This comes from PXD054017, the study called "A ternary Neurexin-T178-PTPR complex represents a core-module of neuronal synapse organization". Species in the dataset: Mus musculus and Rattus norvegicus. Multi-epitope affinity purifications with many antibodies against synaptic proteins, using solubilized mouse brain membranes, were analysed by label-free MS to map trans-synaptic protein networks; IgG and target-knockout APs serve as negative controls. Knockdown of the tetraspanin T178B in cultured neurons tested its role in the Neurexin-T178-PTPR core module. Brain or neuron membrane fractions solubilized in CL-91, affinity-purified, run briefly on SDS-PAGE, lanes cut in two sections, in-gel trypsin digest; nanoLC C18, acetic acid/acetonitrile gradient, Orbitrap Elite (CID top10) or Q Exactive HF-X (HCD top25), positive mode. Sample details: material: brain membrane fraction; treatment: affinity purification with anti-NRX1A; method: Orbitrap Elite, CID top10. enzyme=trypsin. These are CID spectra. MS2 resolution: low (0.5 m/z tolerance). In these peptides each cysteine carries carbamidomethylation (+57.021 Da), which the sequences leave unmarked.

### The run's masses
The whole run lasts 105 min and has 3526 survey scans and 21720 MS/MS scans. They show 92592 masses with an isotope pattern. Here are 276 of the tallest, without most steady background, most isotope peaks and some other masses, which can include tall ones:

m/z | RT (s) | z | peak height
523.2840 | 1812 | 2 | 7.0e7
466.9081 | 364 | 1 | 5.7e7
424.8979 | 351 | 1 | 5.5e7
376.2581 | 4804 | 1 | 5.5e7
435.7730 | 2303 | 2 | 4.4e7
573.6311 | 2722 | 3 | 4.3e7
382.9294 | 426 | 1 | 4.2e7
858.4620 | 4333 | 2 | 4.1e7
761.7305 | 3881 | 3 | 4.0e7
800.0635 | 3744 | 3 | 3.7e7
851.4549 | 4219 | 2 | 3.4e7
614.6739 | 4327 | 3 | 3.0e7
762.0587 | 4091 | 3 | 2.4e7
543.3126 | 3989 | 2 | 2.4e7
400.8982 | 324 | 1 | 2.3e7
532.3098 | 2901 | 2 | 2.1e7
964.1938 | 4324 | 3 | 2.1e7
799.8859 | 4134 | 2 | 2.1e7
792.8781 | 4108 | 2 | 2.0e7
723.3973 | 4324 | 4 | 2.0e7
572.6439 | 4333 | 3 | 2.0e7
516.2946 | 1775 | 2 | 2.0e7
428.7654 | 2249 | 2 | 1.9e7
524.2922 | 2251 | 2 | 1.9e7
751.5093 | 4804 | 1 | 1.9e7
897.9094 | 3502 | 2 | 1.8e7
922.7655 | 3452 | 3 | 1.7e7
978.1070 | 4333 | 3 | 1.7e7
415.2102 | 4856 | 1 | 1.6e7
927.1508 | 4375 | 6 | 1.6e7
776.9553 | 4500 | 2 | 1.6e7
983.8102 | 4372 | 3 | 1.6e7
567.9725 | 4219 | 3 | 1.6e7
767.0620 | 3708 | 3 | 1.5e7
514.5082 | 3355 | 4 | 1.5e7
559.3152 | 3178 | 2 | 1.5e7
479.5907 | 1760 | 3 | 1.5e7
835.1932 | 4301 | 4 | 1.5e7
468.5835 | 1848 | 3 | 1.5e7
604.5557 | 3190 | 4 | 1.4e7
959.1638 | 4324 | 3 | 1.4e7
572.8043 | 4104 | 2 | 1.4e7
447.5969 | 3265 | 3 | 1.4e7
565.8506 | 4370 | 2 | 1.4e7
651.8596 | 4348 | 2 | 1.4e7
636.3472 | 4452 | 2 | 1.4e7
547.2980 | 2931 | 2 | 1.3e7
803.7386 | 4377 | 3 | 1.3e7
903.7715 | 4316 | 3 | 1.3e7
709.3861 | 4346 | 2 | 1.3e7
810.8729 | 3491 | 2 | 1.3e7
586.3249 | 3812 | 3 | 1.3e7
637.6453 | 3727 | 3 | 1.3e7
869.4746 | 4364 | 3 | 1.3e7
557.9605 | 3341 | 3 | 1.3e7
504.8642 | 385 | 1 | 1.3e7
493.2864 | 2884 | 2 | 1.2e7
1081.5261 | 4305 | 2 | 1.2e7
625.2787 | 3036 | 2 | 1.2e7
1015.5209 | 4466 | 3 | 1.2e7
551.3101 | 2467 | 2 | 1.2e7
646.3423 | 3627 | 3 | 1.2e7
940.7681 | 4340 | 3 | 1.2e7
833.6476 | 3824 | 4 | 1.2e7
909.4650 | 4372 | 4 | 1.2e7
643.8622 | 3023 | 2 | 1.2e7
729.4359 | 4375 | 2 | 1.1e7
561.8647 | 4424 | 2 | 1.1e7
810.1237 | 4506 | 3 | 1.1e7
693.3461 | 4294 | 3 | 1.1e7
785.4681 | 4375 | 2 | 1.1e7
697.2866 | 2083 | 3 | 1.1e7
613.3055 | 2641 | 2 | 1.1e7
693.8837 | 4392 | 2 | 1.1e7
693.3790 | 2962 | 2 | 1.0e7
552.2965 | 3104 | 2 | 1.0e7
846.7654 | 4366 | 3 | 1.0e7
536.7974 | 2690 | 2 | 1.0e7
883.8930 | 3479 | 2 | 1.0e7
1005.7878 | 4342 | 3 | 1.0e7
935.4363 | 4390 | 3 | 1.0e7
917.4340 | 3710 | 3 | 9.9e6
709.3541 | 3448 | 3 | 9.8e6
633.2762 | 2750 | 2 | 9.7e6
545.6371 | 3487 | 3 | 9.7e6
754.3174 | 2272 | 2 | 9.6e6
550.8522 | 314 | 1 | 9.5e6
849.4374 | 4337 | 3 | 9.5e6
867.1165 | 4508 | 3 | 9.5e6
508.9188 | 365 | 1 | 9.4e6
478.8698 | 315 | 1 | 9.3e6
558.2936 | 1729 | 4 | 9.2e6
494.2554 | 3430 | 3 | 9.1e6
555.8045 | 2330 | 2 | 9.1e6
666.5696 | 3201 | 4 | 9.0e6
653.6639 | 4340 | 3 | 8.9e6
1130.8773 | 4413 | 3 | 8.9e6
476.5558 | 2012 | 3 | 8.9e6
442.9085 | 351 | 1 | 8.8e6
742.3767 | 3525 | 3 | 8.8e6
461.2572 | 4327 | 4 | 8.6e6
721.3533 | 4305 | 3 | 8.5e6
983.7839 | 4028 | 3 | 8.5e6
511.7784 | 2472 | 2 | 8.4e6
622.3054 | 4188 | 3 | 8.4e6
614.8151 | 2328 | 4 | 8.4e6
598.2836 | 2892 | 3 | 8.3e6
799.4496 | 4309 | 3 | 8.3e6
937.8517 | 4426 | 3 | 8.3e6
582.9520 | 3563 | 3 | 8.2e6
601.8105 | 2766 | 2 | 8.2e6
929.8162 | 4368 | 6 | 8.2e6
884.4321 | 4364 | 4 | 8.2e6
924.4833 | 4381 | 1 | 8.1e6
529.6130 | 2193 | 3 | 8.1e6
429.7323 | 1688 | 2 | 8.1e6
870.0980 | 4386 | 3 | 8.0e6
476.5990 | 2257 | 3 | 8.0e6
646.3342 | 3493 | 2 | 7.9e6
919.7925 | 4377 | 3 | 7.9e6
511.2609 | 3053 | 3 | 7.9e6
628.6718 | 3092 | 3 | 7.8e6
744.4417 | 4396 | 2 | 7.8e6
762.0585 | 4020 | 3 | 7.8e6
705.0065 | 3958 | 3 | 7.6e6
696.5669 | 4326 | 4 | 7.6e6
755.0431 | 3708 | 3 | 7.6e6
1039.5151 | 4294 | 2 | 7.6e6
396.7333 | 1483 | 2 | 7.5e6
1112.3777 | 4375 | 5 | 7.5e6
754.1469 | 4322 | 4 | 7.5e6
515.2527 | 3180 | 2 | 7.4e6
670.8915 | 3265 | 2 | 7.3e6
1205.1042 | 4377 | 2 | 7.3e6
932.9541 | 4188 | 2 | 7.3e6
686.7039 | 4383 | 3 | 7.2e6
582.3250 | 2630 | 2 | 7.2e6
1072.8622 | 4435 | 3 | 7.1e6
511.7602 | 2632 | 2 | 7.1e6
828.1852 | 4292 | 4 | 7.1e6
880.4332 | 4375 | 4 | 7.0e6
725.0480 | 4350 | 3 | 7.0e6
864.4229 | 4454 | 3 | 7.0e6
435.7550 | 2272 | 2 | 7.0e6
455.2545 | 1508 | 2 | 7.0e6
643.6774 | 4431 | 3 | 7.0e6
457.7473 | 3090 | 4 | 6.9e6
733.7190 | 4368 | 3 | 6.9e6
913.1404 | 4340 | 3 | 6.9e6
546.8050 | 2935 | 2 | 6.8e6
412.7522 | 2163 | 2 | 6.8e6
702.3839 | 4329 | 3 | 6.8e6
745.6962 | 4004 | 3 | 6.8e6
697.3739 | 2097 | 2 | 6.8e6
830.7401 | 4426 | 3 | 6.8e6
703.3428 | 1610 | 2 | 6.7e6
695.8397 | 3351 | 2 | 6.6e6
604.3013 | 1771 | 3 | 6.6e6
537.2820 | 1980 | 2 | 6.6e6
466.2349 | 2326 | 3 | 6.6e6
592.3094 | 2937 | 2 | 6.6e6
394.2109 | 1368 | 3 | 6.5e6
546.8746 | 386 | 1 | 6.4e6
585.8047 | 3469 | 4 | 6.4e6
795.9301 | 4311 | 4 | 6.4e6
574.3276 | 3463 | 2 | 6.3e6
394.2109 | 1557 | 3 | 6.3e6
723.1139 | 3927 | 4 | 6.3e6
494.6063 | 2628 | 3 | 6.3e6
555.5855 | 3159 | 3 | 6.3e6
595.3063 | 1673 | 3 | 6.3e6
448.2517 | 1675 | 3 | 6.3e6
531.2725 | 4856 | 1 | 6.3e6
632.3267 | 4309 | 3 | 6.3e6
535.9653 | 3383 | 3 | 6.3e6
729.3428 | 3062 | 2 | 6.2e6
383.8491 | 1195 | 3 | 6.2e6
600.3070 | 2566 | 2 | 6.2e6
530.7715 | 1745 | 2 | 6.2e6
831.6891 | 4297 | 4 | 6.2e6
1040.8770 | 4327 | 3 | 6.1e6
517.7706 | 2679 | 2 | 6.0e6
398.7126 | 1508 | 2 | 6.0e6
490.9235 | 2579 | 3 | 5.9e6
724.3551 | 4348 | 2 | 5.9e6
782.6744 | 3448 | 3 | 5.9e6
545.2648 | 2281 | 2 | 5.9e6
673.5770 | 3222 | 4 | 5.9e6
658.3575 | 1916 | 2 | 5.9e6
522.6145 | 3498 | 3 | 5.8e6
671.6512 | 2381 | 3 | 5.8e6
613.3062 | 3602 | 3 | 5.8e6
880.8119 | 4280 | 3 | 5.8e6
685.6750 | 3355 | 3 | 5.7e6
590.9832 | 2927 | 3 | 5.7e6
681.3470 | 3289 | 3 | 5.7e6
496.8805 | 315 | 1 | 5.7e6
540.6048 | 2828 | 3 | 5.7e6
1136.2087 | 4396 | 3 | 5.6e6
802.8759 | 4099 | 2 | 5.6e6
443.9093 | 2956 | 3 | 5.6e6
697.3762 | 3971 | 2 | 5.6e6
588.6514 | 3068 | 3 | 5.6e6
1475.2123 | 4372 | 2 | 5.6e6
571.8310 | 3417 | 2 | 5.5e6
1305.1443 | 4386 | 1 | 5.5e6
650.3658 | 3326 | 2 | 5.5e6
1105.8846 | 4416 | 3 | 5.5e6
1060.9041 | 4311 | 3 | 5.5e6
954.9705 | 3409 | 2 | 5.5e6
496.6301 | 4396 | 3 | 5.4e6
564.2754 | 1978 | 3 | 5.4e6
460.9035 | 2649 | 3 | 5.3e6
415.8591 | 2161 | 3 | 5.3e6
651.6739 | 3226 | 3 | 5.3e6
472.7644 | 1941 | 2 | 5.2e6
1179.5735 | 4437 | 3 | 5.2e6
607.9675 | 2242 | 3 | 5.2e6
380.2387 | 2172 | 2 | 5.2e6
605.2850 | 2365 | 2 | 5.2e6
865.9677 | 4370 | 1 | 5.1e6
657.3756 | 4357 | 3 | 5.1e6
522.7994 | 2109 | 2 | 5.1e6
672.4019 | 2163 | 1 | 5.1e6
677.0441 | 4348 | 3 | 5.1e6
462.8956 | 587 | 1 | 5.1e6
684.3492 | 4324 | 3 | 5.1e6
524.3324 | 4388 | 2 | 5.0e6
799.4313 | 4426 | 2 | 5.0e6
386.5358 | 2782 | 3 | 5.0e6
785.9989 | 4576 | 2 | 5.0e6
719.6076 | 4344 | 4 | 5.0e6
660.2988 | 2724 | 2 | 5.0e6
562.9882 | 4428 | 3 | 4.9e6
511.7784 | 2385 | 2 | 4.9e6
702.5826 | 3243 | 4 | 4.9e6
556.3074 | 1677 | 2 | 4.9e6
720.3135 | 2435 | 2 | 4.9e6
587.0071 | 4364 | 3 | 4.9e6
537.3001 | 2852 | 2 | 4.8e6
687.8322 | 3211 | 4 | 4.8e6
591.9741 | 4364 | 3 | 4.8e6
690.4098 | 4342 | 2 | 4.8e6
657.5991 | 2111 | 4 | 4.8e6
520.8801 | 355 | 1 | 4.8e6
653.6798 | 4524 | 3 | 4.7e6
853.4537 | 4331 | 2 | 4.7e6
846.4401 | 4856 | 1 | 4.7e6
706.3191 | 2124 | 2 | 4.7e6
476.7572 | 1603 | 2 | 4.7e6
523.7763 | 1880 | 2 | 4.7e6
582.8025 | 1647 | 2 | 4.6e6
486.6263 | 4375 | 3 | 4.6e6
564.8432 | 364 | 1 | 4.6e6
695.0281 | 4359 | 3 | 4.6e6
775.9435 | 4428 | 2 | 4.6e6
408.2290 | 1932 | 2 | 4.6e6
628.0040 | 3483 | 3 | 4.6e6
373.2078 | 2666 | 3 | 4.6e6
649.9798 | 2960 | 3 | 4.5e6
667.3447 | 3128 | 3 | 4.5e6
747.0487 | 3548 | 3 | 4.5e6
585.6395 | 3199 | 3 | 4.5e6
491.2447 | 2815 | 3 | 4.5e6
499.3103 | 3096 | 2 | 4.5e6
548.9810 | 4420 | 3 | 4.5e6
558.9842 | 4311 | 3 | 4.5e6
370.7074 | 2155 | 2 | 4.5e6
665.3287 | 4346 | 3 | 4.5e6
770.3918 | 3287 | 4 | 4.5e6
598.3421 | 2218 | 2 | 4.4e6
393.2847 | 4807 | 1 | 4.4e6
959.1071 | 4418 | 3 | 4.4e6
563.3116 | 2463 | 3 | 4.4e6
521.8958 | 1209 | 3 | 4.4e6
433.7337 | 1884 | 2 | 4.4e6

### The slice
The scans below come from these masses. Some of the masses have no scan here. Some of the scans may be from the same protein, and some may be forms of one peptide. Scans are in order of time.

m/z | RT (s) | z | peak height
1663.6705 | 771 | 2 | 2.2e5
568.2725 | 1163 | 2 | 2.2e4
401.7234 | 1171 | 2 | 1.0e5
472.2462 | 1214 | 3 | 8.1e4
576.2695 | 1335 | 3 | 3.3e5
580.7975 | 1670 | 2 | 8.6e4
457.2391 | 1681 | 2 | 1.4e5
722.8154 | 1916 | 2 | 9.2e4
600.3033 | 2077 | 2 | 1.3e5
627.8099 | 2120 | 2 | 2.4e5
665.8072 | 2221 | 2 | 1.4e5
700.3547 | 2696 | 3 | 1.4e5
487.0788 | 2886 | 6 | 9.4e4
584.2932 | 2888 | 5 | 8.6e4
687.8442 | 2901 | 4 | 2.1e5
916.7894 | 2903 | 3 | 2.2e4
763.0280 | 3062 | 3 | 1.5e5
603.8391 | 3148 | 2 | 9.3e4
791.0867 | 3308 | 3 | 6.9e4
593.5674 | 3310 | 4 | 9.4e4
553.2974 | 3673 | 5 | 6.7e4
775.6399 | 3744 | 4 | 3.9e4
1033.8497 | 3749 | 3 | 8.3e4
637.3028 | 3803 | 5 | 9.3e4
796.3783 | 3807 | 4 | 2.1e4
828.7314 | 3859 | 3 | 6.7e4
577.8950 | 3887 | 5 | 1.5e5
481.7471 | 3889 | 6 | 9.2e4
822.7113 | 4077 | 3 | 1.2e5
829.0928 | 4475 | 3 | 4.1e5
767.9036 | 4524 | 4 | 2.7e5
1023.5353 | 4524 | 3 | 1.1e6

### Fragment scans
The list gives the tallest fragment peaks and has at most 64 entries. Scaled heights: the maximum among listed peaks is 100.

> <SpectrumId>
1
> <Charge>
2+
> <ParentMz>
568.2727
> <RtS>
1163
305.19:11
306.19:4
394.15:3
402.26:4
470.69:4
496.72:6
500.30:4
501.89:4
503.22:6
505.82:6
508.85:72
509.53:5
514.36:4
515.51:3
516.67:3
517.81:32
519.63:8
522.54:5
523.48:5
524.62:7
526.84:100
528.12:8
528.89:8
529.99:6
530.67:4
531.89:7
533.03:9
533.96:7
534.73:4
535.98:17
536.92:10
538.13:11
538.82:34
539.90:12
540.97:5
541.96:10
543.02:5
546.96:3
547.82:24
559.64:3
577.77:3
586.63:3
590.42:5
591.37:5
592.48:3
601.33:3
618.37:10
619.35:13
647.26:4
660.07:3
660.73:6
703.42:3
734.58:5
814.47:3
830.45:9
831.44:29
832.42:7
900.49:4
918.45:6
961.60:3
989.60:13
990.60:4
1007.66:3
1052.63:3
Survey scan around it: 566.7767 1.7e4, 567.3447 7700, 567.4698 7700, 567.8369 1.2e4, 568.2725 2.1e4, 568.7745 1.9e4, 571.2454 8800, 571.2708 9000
First choice: RFEN[Deamidated]APDSAK [80%] or none of these [20%]
Source protein: ELKS/Rab6-interacting/CAST family member 1 (Erc1, Q99MI1), if the peptide is right
Fragment annotation:
y3	305.19
y4-H2O	402.26
y5-NH3	500.30
a5	591.37
b5-H2O	601.33
b5	619.35
y7	703.42
b7	831.44
b8-H2O	900.49
b8	918.45
b9	989.60
b9 13C	990.60

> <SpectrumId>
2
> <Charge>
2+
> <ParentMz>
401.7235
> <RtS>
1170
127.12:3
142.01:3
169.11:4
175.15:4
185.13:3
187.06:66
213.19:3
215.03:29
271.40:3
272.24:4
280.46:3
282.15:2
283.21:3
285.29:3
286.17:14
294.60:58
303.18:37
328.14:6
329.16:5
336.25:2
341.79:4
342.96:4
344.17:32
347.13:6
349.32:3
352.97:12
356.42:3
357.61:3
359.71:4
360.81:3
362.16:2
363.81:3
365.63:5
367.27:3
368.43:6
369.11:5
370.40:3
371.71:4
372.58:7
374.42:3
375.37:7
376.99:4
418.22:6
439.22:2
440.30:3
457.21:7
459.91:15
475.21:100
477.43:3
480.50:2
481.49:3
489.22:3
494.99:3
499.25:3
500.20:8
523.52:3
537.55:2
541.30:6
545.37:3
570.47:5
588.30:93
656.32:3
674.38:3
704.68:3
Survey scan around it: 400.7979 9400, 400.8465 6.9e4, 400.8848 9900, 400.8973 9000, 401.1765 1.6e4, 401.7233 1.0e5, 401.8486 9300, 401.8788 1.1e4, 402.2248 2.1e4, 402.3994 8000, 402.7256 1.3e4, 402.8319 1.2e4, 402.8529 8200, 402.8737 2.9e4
First choice: DVLGDRK [99%]
Source protein: Unconventional myosin-Va (Myo5a, Q99104)
Fragment annotation:
a2	187.06
b2	215.03
y2-NH3	286.17
y5++	294.60
y2	303.18
b3	328.14
y6++	344.17
y3	418.22
y4-H2O	457.21
y4	475.21
b5	500.20
y5	588.30
b6	656.32

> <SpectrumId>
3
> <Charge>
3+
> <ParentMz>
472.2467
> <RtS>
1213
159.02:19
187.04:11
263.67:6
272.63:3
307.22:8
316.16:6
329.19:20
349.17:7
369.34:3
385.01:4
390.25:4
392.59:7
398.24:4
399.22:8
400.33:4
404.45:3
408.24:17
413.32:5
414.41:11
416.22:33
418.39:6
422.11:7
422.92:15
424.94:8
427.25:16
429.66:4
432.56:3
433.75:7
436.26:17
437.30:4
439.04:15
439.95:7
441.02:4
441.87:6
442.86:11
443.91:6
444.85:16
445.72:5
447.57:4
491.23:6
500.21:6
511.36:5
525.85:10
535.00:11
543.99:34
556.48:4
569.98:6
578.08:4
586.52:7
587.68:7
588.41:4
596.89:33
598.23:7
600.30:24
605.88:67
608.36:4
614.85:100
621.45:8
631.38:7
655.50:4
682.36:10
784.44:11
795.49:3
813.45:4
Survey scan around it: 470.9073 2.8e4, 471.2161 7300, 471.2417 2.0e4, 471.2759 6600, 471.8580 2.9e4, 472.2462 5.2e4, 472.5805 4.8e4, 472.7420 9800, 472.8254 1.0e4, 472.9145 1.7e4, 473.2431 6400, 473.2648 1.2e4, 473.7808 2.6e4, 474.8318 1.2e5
First choice: SVGKVEPSSQSPGR [99%]
Source protein: ELKS/Rab6-interacting/CAST family member 1 (Erc1, Q99MI1)
Fragment annotation:
a2	159.02
b2	187.04
y3	329.19
b7++	349.17
y4-H2O	398.24
y8++	408.24
y4	416.22
b9-H2O++	427.25
b9++	436.26
b10++	500.21
b11++	543.99
b6	600.30
y12-H2O++	605.88
y12++	614.85
y6	631.38
b8	784.44

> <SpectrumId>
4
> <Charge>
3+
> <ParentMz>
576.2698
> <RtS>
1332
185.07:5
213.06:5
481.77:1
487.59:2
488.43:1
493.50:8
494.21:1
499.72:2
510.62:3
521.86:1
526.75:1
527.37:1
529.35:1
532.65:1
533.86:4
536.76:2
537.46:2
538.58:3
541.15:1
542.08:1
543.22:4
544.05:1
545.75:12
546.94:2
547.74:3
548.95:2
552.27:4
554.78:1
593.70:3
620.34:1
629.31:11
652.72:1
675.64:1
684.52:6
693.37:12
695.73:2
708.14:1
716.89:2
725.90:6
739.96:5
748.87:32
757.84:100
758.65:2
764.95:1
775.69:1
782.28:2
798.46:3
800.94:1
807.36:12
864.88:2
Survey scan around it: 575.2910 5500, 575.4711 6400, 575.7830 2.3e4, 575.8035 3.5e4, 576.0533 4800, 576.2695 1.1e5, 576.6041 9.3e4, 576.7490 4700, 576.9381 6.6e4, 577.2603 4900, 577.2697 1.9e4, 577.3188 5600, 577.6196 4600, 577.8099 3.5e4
First choice: IVEQAKEM[Oxidation]TETM[Oxidation]ER [99%]
Source protein: Unconventional myosin-Va (Myo5a, Q99104)
Fragment annotation:
a2	185.07
b2	213.06
y4	552.27
y9++	593.70
y10++	629.31
y11++	693.37
y12-H2O++	748.87
y12++	757.84
b7	798.46
y13++	807.36

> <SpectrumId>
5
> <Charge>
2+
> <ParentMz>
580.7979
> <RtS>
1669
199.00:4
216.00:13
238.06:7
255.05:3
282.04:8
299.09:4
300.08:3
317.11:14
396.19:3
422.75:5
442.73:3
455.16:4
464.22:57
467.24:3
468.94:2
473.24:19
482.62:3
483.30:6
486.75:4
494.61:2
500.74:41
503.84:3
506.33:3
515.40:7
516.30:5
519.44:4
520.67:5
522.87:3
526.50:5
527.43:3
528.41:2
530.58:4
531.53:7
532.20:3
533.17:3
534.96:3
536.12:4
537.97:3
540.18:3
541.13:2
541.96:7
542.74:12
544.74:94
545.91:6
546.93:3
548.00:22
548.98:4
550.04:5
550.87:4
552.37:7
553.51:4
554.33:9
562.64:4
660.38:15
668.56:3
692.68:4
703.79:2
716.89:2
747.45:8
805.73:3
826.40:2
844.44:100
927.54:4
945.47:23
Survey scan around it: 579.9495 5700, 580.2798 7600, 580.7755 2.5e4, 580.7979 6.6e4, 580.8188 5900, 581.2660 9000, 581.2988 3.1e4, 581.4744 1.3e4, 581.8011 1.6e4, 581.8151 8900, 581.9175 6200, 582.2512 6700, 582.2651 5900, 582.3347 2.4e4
First choice: SQTPSPSTLSR [99%]
Source protein: Ral GTPase-activating protein subunit alpha-1 (Ralgapa1, Q6GYP7)
Fragment annotation:
b2-NH3	199.00
b2	216.00
b3-H2O	299.09
b3	317.11
b4-H2O	396.19
y9-H2O++	464.22
y9++ or a5	473.24
y6	660.38
y7	747.45
y8-H2O	826.40
y8	844.44
y9-H2O	927.54
y9	945.47

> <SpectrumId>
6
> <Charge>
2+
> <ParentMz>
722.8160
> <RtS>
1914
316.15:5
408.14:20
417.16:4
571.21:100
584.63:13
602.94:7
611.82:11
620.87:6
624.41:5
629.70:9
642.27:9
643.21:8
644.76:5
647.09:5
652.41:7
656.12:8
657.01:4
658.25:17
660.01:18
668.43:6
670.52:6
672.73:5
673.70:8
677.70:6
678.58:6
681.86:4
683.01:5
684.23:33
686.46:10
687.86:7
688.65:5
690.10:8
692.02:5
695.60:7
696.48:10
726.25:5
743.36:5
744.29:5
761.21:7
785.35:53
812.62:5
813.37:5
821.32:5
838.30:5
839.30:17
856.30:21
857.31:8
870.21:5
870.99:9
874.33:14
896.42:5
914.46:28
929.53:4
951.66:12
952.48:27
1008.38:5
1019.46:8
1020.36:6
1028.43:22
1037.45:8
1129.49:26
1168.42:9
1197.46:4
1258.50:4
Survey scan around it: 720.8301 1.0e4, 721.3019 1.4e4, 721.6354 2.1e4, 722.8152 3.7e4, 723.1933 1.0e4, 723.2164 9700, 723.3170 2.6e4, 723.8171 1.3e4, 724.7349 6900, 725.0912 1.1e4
First choice: DAETNETIYCTK [99%]
Source protein: Ral GTPase-activating protein subunit alpha-1 (Ralgapa1, Q6GYP7)
Fragment annotation:
b3	316.15
y3	408.14
b4	417.16
y4	571.21
y10++	629.70
b6-H2O	642.27
y5	684.23
b7-H2O	743.36
b7-NH3	744.29
b7	761.21
y6	785.35
b8-H2O	856.30
b8	874.33
y7-H2O	896.42
y7	914.46
b9-H2O	1019.46
y8	1028.43
b9	1037.45
y9	1129.49
b10	1197.46
y10	1258.50

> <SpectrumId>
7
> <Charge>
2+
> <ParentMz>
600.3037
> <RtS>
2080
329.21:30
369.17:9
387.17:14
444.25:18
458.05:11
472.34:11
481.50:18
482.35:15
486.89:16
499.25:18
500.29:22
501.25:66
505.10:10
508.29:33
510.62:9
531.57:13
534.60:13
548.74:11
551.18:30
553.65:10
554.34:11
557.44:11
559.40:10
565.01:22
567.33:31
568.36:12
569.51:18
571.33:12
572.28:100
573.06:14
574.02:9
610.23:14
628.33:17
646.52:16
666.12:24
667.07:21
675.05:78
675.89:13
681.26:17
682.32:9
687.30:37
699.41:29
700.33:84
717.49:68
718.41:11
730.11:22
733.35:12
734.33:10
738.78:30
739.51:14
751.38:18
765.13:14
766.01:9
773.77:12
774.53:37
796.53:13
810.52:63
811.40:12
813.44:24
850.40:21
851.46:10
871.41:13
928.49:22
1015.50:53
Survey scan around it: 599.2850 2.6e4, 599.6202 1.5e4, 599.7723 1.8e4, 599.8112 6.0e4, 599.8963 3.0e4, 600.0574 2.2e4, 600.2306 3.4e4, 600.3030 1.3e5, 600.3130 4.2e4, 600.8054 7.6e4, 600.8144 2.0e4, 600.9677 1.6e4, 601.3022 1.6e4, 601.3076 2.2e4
First choice: ALSDLQAGDGPR [99%]
Source protein: Delphilin (Grid2ip, Q0QWG9)
Fragment annotation:
y3	329.21
b4-H2O	369.17
b4	387.17
y4	444.25
a5	472.34
b5	500.29
y5	501.25
y10++	508.29
y11++	565.01
y6	572.28
b6	628.33
b7	699.41
y7	700.33
y8	813.44
b9	871.41
y9 or b10	928.49
y10	1015.50

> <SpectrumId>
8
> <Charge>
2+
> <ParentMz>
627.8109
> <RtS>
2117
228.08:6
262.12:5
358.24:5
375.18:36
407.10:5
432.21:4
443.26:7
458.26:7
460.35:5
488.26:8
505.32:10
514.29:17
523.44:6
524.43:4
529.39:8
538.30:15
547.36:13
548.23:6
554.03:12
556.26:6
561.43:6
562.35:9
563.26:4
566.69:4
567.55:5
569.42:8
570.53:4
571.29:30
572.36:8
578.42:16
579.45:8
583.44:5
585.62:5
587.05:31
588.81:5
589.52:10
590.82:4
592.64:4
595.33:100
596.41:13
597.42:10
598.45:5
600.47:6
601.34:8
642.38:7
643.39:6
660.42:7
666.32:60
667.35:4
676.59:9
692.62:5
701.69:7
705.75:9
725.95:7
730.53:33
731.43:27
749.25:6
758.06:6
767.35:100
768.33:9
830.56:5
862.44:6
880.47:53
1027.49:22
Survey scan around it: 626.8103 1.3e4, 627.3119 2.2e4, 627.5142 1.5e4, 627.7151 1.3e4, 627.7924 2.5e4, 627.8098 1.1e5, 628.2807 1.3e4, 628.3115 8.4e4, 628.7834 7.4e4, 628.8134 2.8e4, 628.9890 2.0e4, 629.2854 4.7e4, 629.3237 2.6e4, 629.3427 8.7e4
First choice: INM[Oxidation]LTAGYAER [99%]
Source protein: Connector enhancer of kinase suppressor of ras 2 (Cnksr2, Q80YA9)
Fragment annotation:
b2	228.08
y3 or b3	375.18
a4	460.35
b4	488.26
y9-H2O++	505.32
y9++	514.29
y4	538.30
y10-H2O++	562.35
b5-H2O or y10++	571.29
y5	595.33
y5 13C	596.41
b6-H2O	642.38
b6	660.42
y6	666.32
y6 13C	667.35
y7	767.35
y7 13C	768.33
y8	880.47
y9	1027.49

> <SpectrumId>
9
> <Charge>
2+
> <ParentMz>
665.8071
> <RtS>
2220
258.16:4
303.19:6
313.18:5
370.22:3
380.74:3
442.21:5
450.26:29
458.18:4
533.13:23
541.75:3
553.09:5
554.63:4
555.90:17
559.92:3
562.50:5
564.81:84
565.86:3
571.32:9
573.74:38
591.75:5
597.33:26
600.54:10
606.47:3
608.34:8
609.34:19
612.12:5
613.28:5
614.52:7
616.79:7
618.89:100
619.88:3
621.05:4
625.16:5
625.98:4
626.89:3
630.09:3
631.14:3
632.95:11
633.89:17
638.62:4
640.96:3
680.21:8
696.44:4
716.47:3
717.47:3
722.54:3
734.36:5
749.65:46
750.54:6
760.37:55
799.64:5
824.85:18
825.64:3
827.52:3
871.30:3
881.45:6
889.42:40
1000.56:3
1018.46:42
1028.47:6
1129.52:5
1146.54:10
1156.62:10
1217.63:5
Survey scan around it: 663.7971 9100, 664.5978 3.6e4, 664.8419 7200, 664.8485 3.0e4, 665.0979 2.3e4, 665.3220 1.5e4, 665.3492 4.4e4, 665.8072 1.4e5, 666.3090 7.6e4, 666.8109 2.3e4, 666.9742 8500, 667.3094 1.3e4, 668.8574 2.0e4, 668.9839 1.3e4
First choice: IAQEEYM[Oxidation]FQR [99%]
Source protein: Connector enhancer of kinase suppressor of ras 2 (Cnksr2, Q80YA9)
Fragment annotation:
y2	303.19
b3	313.18
y5++	380.74
b4	442.21
y3	450.26
y8-H2O++	564.81
b5	571.32
y8++	573.74
y4	597.33
y9-H2O++	600.54
y9++	609.34
b6	734.36
y5	760.37
b7	881.45
y6	889.42
y7	1018.46
b8	1028.47
y8-NH3	1129.52
y8	1146.54
b9	1156.62
y9	1217.63

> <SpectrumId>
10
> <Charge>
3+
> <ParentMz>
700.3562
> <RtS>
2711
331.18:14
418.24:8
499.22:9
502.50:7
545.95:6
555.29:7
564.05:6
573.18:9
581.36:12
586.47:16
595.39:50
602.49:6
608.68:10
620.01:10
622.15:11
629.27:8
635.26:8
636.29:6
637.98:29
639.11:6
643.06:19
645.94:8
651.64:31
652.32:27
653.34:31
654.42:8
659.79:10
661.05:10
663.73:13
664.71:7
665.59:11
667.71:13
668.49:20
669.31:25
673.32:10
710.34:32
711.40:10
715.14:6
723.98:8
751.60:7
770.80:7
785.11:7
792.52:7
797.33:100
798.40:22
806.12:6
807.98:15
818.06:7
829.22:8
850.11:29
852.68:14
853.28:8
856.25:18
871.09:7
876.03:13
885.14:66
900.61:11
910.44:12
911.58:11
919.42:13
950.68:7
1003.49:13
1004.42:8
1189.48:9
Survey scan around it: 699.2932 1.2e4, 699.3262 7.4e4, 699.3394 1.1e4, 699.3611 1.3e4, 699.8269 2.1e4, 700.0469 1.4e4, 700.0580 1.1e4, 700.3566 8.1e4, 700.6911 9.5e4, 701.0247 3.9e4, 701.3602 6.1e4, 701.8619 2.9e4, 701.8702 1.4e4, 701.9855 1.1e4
First choice: VIRGEETAM[Oxidation]WISGPGPAPSK [99%]
Source protein: cAMP and cAMP-inhibited cGMP 3',5'-cyclic phosphodiesterase 10A (Pde10a, Q8CA95)
Fragment annotation:
y3	331.18
y5	499.22
b5	555.29
b10-H2O++	586.47
b10++	595.39
y12++	622.15
y7-H2O	635.26
b11++	651.64
y7	653.34
y7 13C	654.42
y8	710.34
y8 13C	711.40
b13++	723.98
y9	797.33
y9 13C	798.40
b17-H2O++	876.03
b17++	885.14
y10	910.44
b9	1003.49
b9 13C	1004.42
b10	1189.48

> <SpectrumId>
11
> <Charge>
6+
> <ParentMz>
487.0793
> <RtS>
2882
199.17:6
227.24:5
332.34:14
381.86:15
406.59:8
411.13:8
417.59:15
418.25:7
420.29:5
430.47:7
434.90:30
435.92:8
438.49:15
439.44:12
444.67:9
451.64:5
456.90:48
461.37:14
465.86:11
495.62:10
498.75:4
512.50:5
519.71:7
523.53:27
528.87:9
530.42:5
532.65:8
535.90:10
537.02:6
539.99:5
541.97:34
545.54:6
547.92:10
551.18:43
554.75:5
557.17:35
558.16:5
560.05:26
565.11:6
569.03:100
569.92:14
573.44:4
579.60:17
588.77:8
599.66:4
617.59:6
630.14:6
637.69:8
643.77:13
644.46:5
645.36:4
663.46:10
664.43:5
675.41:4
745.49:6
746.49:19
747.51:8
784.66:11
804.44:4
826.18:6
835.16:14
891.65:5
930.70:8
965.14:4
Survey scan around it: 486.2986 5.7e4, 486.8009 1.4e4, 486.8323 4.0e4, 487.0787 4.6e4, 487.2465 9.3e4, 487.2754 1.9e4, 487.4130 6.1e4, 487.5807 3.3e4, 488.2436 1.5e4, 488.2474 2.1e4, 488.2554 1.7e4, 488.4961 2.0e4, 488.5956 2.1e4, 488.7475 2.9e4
First choice: LEERYDDLKEEM[Oxidation]TLM[Oxidation]LNVPKPGHK [90%]
Source protein: Unconventional myosin-Va (Myo5a, Q99104)
Fragment annotation:
y6++	332.34
y7++	381.86
y4-H2O	420.29
b7++	461.37
y9++	495.62
b12+++	523.53
b13+++	557.17
y10++	569.03
b15+++	643.77
y6	663.46
y6 13C	664.43
y7-NH3	745.49
b12++ or b19+++	784.66
b13++	835.16
b14++	891.65
b15++	965.14

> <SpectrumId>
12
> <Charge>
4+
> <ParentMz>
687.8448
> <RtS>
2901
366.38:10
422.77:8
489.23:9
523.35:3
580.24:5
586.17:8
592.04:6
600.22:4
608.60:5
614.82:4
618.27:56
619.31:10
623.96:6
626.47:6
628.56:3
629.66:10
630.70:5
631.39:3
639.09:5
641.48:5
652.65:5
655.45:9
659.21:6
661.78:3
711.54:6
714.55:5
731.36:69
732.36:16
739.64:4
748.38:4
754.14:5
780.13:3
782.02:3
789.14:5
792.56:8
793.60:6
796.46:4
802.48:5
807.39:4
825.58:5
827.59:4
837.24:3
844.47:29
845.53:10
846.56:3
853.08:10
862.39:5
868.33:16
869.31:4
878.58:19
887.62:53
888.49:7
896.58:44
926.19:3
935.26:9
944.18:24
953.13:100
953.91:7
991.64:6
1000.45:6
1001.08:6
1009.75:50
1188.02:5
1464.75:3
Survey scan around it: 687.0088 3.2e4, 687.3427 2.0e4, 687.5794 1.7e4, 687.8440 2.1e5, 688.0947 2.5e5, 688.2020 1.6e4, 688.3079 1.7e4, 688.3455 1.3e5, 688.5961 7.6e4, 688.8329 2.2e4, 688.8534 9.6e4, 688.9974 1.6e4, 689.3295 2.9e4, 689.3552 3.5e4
First choice: EAIQPKDDKNTM[Oxidation]TDSTILLEDVQK [99%]
Source protein: Unconventional myosin-Va (Myo5a, Q99104)
Fragment annotation:
y6++	366.38
y7++	422.77
y4	489.23
y5-H2O	600.22
y5	618.27
y5 13C	619.31
y6	731.36
y6 13C	732.36
b21+++	792.56
b14++	802.48
y7	844.47
y7 13C	845.53
b23+++ or y23-NH3+++	868.33
b16-H2O++	887.62
b16++	896.58
b17-H2O++	944.18
b17++	953.13
b18++	1009.75
b21++	1188.02

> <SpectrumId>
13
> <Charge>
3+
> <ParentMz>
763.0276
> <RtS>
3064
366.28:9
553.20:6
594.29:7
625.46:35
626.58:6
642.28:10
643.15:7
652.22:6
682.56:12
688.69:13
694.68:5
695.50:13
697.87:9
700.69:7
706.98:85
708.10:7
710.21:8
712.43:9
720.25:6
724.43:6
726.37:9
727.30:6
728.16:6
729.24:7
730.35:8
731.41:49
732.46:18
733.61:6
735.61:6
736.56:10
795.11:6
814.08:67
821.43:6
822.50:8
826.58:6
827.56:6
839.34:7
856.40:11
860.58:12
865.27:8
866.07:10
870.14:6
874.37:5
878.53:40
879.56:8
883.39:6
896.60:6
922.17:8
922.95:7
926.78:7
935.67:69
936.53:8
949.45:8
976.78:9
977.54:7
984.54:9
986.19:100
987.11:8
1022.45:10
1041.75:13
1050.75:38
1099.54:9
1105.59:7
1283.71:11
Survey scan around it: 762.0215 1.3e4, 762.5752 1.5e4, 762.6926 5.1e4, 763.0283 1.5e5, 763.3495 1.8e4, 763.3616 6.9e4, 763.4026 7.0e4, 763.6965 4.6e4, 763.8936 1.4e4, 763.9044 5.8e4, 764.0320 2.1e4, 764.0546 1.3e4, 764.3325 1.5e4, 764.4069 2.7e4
First choice: DAETNETIYCTKEPFIQAR via the M+1 peak [99%]
Source protein: Ral GTPase-activating protein subunit alpha-1 (Ralgapa1, Q6GYP7)
Fragment annotation:
y6++	366.28
y10++	625.46
b6-H2O	642.28
y11-H2O++	697.87
y11++	706.98
y6	731.41
y6 13C	732.46
y13++	814.08
b8-H2O	856.40
y7	860.58
b8	874.37
y14++	878.53
y15++	935.67
y16++	986.19
y17-H2O++	1041.75
y17++	1050.75

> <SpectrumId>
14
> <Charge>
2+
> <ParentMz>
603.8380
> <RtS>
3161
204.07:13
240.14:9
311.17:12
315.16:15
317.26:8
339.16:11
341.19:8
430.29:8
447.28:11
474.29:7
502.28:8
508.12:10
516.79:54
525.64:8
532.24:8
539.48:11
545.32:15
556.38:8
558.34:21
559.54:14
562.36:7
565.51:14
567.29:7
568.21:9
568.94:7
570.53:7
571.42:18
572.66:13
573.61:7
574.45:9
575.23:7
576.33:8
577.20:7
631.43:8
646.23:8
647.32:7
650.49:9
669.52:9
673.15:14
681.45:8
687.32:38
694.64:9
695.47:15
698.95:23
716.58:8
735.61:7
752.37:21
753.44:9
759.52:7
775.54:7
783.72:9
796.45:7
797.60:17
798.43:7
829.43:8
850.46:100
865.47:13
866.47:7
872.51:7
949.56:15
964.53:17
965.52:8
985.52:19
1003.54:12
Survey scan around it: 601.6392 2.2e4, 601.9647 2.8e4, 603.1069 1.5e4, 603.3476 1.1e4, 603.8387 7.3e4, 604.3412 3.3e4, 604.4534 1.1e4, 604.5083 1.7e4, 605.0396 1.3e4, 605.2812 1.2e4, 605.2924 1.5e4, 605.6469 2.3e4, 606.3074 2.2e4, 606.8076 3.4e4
First choice: VGTVYEQLIGK [99%]
Source protein: Pleckstrin homology domain-containing family H member 1 (Plekhh1, Q80TI1)
Fragment annotation:
y2	204.07
b3-H2O	240.14
y3	317.26
b4-H2O	339.16
y4	430.29
b5-H2O	502.28
y9-H2O++	516.79
y5	558.34
y6	687.32
y7	850.46
b8-H2O	872.51
y8	949.56
b9-H2O	985.52
b9	1003.54

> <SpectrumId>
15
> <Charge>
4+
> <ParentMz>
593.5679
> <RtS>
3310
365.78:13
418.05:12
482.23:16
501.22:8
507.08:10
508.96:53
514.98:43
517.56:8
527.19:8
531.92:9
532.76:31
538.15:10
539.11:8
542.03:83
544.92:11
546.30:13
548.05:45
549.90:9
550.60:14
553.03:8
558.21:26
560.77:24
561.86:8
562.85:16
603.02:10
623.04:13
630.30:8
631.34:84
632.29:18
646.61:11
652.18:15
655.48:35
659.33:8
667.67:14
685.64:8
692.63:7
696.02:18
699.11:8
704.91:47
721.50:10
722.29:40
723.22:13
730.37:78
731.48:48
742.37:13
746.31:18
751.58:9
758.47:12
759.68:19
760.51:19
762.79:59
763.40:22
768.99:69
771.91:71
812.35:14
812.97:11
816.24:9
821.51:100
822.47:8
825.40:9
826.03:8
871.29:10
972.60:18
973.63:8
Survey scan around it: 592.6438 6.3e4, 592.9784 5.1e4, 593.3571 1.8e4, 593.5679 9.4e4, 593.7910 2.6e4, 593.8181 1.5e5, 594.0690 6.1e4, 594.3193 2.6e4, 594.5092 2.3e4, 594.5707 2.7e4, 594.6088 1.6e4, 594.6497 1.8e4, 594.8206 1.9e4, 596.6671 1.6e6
First choice: IHAGDEVIQVNHQTVVGWQLK [99%]
Source protein: Connector enhancer of kinase suppressor of ras 2 (Cnksr2, Q80YA9)
Fragment annotation:
y6++	365.78
b9++	482.23
b14+++	514.98
b10++	531.92
b15+++	548.05
y5	631.34
y5 13C	632.29
y11++	655.48
y12++ or b19+++	704.91
b13++	721.50
b7	722.29
b7 13C	723.22
y6	730.37
y6 13C	731.48
y13++	768.99
b14++	771.91
y7-NH3 or b15-H2O++	812.35
b15++	821.51
y14++	825.40
b16++	871.29

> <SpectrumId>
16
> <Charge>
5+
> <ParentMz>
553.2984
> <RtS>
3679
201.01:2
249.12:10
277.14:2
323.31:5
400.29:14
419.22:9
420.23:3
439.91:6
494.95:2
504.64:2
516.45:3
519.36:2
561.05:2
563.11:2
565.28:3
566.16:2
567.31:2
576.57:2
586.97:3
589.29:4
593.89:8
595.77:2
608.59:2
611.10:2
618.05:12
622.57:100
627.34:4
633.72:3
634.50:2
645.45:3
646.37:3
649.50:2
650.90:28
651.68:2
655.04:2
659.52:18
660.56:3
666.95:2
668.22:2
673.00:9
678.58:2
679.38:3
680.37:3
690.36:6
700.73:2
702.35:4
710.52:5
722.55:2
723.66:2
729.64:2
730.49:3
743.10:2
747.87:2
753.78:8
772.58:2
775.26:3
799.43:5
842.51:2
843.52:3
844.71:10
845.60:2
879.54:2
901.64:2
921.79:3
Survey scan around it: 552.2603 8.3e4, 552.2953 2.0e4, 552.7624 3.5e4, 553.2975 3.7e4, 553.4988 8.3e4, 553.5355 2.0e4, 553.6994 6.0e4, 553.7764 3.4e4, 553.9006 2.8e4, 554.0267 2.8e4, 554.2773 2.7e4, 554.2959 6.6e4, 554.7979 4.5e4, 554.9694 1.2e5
First choice: YLDLELHFGTQKPPKPVPGPEPFR [98%]
Source protein: Delphilin (Grid2ip, Q0QWG9)
Fragment annotation:
a2	249.12
b2	277.14
y7++	400.29
y3	419.22
y3 13C	420.23
b16+++	622.57
y5	645.45
y12++ or b11++	659.52
y18+++	673.00
y6	702.35
y20+++	753.78
y7	799.43

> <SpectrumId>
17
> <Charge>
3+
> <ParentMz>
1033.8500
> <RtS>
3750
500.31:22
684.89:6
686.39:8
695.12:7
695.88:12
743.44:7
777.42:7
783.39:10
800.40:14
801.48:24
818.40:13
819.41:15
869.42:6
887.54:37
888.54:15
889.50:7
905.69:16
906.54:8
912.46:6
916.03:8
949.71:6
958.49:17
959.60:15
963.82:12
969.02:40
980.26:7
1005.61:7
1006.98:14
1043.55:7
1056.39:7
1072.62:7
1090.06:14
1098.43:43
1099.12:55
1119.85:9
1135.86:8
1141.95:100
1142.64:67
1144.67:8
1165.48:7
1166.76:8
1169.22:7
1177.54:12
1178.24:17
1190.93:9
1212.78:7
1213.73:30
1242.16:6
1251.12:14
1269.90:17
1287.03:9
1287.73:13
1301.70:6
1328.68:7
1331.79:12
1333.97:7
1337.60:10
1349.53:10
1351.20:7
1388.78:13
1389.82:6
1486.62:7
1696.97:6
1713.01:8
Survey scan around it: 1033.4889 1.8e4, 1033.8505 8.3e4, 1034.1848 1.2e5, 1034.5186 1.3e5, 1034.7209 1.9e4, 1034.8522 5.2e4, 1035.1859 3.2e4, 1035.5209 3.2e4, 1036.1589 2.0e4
First choice: TM[Oxidation]ATAALAASPAPVSNLQGPYLASGDQPLDR [90%]
Source protein: Voltage-dependent L-type calcium channel subunit beta-1 (Cacnb1, Q8R3Z5)
Fragment annotation:
y4	500.31
y13++	695.12
y6	743.44
y7-NH3 or b17-H2O++	783.39
y7	800.40
b9	818.40
y8-H2O	869.42
y8	887.54
y8 13C	888.54
b10	905.69
b10 13C	906.54
y17++	916.03
y9	958.49
y21++	1098.43
y22++	1141.95
a13	1142.64
y23++	1177.54
y24++	1212.78
y12	1331.79
b28++	1349.53
y13	1388.78
y13 13C	1389.82

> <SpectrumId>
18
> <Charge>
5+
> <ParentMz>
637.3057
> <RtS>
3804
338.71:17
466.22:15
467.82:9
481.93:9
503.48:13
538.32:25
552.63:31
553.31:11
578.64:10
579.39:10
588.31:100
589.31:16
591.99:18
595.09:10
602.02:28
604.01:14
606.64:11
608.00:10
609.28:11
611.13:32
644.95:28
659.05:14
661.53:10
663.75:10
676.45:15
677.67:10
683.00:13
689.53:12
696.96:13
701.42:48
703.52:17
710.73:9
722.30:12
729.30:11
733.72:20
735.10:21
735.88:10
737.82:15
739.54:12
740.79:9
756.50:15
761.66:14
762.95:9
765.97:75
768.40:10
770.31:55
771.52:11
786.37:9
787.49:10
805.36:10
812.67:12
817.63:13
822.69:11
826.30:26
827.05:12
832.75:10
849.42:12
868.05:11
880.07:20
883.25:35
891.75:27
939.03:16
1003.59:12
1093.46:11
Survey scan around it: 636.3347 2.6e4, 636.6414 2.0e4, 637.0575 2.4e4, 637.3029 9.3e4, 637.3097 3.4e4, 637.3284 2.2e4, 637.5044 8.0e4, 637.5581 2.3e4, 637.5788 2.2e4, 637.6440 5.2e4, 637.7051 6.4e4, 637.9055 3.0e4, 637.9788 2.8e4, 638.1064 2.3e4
First choice: YAELRDTINTSCDIELLAACREEFHR [90%]
Source protein: Unconventional myosin-VI (Myo6, Q64331)
Fragment annotation:
b8++	481.93
y8++	552.63
y4	588.31
y4 13C	589.31
y11++	701.42
y12++	765.97
b13++	770.31
b7	849.42
y14++	880.07
b15++	891.75
y16++ or b25+++	1003.59

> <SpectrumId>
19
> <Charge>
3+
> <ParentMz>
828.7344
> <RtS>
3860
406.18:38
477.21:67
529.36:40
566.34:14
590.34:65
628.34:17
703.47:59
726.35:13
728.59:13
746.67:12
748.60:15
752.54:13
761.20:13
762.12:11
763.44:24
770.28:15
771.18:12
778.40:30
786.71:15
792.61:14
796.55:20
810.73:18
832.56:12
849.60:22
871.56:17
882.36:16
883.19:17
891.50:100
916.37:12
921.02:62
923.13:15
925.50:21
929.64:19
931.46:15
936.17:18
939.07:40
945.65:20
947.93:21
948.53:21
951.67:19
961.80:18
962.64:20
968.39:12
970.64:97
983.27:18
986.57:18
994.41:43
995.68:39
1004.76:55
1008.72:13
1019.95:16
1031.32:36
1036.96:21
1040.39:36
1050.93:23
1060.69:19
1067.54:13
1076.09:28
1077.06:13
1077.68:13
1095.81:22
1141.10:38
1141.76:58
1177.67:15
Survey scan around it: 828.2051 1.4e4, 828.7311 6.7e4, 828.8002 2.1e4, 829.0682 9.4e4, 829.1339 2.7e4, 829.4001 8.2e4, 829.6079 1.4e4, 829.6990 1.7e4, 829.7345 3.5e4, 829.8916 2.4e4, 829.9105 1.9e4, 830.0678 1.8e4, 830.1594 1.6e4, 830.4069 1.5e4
First choice: YAELRDTINTSCDIELLAACR [99%]
Source protein: Unconventional myosin-VI (Myo6, Q64331)
Fragment annotation:
y3	406.18
y4 or b4	477.21
y5	590.34
y6	703.47
b13++	770.28
y7	832.56
b15-H2O++	882.36
b15++	891.50
b16-H2O++	939.07
y8	945.65
b16++	947.93
b17-H2O++ or y17-H2O++	995.68
y17++ or b17++	1004.76
b18++	1040.39
y9	1060.69
b10	1177.67

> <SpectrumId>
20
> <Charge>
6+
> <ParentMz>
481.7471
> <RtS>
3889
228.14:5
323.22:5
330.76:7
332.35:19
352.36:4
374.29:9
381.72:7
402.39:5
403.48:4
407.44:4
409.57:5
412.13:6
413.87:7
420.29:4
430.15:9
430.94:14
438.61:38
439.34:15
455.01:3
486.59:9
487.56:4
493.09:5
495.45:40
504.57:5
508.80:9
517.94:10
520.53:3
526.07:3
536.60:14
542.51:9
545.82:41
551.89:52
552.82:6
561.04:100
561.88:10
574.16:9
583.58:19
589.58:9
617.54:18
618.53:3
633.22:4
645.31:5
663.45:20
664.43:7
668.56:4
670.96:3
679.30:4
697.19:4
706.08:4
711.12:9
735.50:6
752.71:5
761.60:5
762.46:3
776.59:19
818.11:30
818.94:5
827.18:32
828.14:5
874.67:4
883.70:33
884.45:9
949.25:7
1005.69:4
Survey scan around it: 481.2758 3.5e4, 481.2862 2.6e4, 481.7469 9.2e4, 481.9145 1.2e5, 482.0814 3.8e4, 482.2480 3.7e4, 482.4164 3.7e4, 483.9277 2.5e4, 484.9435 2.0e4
Relative to scan 11, the neutral mass is about 31.99 Da lighter. Shared peaks include that scan's y6, y6++ and y9++.
First choice: LEERYDDLKEEMTLMLNVPKPGHK [99%]
Source protein: Unconventional myosin-Va (Myo5a, Q99104)
Fragment annotation:
y6++	332.35
y4-H2O	420.29
y8++ or y4	438.61
y9++	495.45
b8++ or b12+++	517.94
b13+++	551.89
y10++	561.04
b14+++	589.58
y11++	617.54
y6	663.45
y6 13C	664.43
b11++	711.12
b12++	776.59
b13-H2O++	818.11
b13++	827.18
b14++	883.70
b16++	1005.69

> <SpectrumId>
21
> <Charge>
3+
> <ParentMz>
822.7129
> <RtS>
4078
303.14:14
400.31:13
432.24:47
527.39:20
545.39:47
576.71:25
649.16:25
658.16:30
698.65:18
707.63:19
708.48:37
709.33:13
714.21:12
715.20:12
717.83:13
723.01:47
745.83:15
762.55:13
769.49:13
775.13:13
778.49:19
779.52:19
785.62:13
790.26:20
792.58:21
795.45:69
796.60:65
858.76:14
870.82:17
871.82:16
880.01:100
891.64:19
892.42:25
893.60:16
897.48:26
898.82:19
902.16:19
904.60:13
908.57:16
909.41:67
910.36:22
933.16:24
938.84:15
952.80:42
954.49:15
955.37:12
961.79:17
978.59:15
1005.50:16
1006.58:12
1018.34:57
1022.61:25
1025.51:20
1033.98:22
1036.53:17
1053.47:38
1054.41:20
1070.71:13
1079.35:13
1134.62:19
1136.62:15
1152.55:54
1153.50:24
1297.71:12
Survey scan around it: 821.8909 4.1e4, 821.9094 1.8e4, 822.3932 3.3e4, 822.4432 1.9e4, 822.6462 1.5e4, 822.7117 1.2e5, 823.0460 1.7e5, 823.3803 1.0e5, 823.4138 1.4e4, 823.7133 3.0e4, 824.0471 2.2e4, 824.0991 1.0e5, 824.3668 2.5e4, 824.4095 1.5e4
First choice: YQDTNM[Oxidation]QGVVYELNSYIEQR [99%]
Source protein: cAMP and cAMP-inhibited cGMP 3',5'-cyclic phosphodiesterase 10A (Pde10a, Q8CA95)
Fragment annotation:
y2	303.14
y3	432.24
y4-H2O or b9++	527.39
y4	545.39
y10++ or b11++	658.16
y11++	707.63
y5	708.48
y5 13C	709.33
b12++	723.01
b13++	779.52
y13++	785.62
y6	795.45
b15++	880.01
y7-NH3	892.42
y7-NH3 13C	893.60
b7	897.48
y7	909.41
y7 13C	910.36
b16-H2O++	952.80
b8	954.49
b16++	961.79
y8-NH3	1005.50
y8-NH3 13C	1006.58
b17++	1018.34
y8	1022.61
a9	1025.51
b9	1053.47
b9 13C	1054.41
y9-NH3 or b10-H2O	1134.62
b10	1152.55
b10 13C	1153.50

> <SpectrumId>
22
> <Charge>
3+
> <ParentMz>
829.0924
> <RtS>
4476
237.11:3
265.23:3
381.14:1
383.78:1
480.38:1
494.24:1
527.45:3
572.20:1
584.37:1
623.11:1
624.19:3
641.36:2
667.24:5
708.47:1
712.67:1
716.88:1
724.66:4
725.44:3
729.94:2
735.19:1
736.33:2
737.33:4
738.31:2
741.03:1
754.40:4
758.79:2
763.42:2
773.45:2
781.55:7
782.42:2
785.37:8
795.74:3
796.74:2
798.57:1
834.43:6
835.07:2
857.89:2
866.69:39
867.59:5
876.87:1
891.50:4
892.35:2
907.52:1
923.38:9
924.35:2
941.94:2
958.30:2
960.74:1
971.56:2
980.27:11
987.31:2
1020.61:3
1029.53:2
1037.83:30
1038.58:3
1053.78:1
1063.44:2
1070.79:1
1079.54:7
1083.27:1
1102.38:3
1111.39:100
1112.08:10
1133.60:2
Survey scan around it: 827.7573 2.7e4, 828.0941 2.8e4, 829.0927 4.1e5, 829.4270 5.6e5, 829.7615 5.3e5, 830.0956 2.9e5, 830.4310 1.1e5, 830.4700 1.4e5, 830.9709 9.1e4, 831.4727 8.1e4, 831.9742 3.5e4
First choice: TYFDNIVAIDSLLEHIM[Oxidation]IYAK [95%]
Source protein: cAMP and cAMP-inhibited cGMP 3',5'-cyclic phosphodiesterase 10A (Pde10a, Q8CA95)
Fragment annotation:
a2	237.11
b2	265.23
b4	527.45
y13++	781.55
y20+++	795.74
y15++ or b15++	866.69
y7	891.50
y7 13C	892.35
y16++ or b16++	923.38
y17++	980.27
y18++	1037.83
y19++	1111.39
y9	1133.60

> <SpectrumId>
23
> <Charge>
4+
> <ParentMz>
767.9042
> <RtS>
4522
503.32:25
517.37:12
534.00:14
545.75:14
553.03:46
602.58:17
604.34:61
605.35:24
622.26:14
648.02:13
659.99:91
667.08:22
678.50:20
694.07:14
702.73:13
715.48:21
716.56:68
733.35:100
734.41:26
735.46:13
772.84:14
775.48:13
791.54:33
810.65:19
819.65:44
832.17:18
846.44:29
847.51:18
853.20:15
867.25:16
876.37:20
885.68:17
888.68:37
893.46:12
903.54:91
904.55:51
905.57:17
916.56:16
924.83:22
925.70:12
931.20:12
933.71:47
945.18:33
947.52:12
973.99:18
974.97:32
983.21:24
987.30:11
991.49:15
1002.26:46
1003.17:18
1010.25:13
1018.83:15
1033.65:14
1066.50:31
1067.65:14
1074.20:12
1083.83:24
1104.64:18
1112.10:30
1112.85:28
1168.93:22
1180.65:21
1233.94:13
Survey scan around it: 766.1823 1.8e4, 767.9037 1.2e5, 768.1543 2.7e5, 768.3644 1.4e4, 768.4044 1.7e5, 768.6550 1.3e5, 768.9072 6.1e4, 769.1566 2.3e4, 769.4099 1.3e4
First choice: IGHQELILEAVDLLCALNYGLETENLK [99%]
Source protein: Connector enhancer of kinase suppressor of ras 2 (Cnksr2, Q80YA9)
Fragment annotation:
y4	503.32
b9++	517.37
b10++	553.03
b11++	602.58
y5	604.34
y5 13C	605.35
b12++	659.99
b13++	716.56
y6	733.35
y6 13C	734.41
b7	791.54
y14++	819.65
y7	846.44
y7 13C	847.51
b15++	853.20
b16++	888.68
y8	903.54
y16++	933.71
b17++	945.18
y17++	983.21
b18++	1002.26
y18++	1018.83
b9	1033.65
y9	1066.50
y9 13C	1067.65
b19++	1083.83
b10	1104.64
b20++	1112.10
b21++	1168.93
y10	1180.65

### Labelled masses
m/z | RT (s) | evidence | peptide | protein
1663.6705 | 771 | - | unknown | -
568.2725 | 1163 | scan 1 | RFEN[Deamidated]APDSAK (uncertain) | Erc1, if the peptide is right
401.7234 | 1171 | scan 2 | DVLGDRK | Myo5a
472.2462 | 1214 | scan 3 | SVGKVEPSSQSPGR | Erc1
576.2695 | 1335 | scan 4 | IVEQAKEM[Oxidation]TETM[Oxidation]ER | Myo5a
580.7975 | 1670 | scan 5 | SQTPSPSTLSR | Ralgapa1
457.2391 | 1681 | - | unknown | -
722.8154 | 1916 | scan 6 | DAETNETIYCTK | Ralgapa1
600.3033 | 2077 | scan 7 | ALSDLQAGDGPR | Grid2ip
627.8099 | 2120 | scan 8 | INM[Oxidation]LTAGYAER | Cnksr2
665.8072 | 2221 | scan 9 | IAQEEYM[Oxidation]FQR | Cnksr2
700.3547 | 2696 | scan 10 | VIRGEETAM[Oxidation]WISGPGPAPSK | Pde10a
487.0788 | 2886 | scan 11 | LEERYDDLKEEM[Oxidation]TLM[Oxidation]LNVPKPGHK | Myo5a
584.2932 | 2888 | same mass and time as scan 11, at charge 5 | LEERYDDLKEEM[Oxidation]TLM[Oxidation]LNVPKPGHK | Myo5a
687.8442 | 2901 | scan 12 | EAIQPKDDKNTM[Oxidation]TDSTILLEDVQK | Myo5a
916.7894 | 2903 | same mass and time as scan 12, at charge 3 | EAIQPKDDKNTM[Oxidation]TDSTILLEDVQK | Myo5a
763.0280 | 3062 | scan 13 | DAETNETIYCTKEPFIQAR via the M+1 peak | Ralgapa1
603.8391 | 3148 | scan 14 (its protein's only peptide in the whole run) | VGTVYEQLIGK | Plekhh1 (rests on one peptide)
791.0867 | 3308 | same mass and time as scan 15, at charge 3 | IHAGDEVIQVNHQTVVGWQLK | Cnksr2
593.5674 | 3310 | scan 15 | IHAGDEVIQVNHQTVVGWQLK | Cnksr2
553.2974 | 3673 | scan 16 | YLDLELHFGTQKPPKPVPGPEPFR | Grid2ip
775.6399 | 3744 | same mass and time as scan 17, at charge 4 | TM[Oxidation]ATAALAASPAPVSNLQGPYLASGDQPLDR | Cacnb1
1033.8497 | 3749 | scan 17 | TM[Oxidation]ATAALAASPAPVSNLQGPYLASGDQPLDR | Cacnb1
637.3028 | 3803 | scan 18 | YAELRDTINTSCDIELLAACREEFHR | Myo6
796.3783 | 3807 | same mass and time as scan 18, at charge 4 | YAELRDTINTSCDIELLAACREEFHR | Myo6
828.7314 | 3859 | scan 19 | YAELRDTINTSCDIELLAACR | Myo6
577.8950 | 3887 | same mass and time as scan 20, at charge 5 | LEERYDDLKEEMTLMLNVPKPGHK | Myo5a
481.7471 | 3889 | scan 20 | LEERYDDLKEEMTLMLNVPKPGHK | Myo5a
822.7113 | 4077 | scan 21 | YQDTNM[Oxidation]QGVVYELNSYIEQR | Pde10a
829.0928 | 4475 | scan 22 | TYFDNIVAIDSLLEHIM[Oxidation]IYAK | Pde10a
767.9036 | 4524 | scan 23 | IGHQELILEAVDLLCALNYGLETENLK | Cnksr2
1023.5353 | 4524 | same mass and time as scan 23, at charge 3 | IGHQELILEAVDLLCALNYGLETENLK | Cnksr2

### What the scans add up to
- Scans 2, 4, 11, 12 and 20: 4 peptides of Unconventional myosin-Va (Myo5a, Q99104). These scans cover residues 718-724, 1045-1058, 1088-1111 and 1278-1301 of its 1853 residues.
- Scans 5, 6 and 13: 3 peptides of Ral GTPase-activating protein subunit alpha-1 (Ralgapa1, Q6GYP7). These scans cover residues 284-302 and 999-1009 of its 2035 residues.
- Scans 7 and 16: 2 peptides of Delphilin (Grid2ip, Q0QWG9). These scans cover residues 856-879 and 1182-1193 of its 1203 residues.
- Scans 8, 9, 15 and 23: 4 peptides of Connector enhancer of kinase suppressor of ras 2 (Cnksr2, Q80YA9). These scans cover residues 60-86, 256-276, 477-486 and 664-674 of its 1032 residues.
- Scans 10, 21 and 22: 3 peptides of cAMP and cAMP-inhibited cGMP 3',5'-cyclic phosphodiesterase 10A (Pde10a, Q8CA95). These scans cover residues 70-89, 263-283 and 759-778 of its 790 residues.
- Scans 18 and 19: 2 peptides of Unconventional myosin-VI (Myo6, Q64331). These scans cover residues 1059-1084 of its 1262 residues.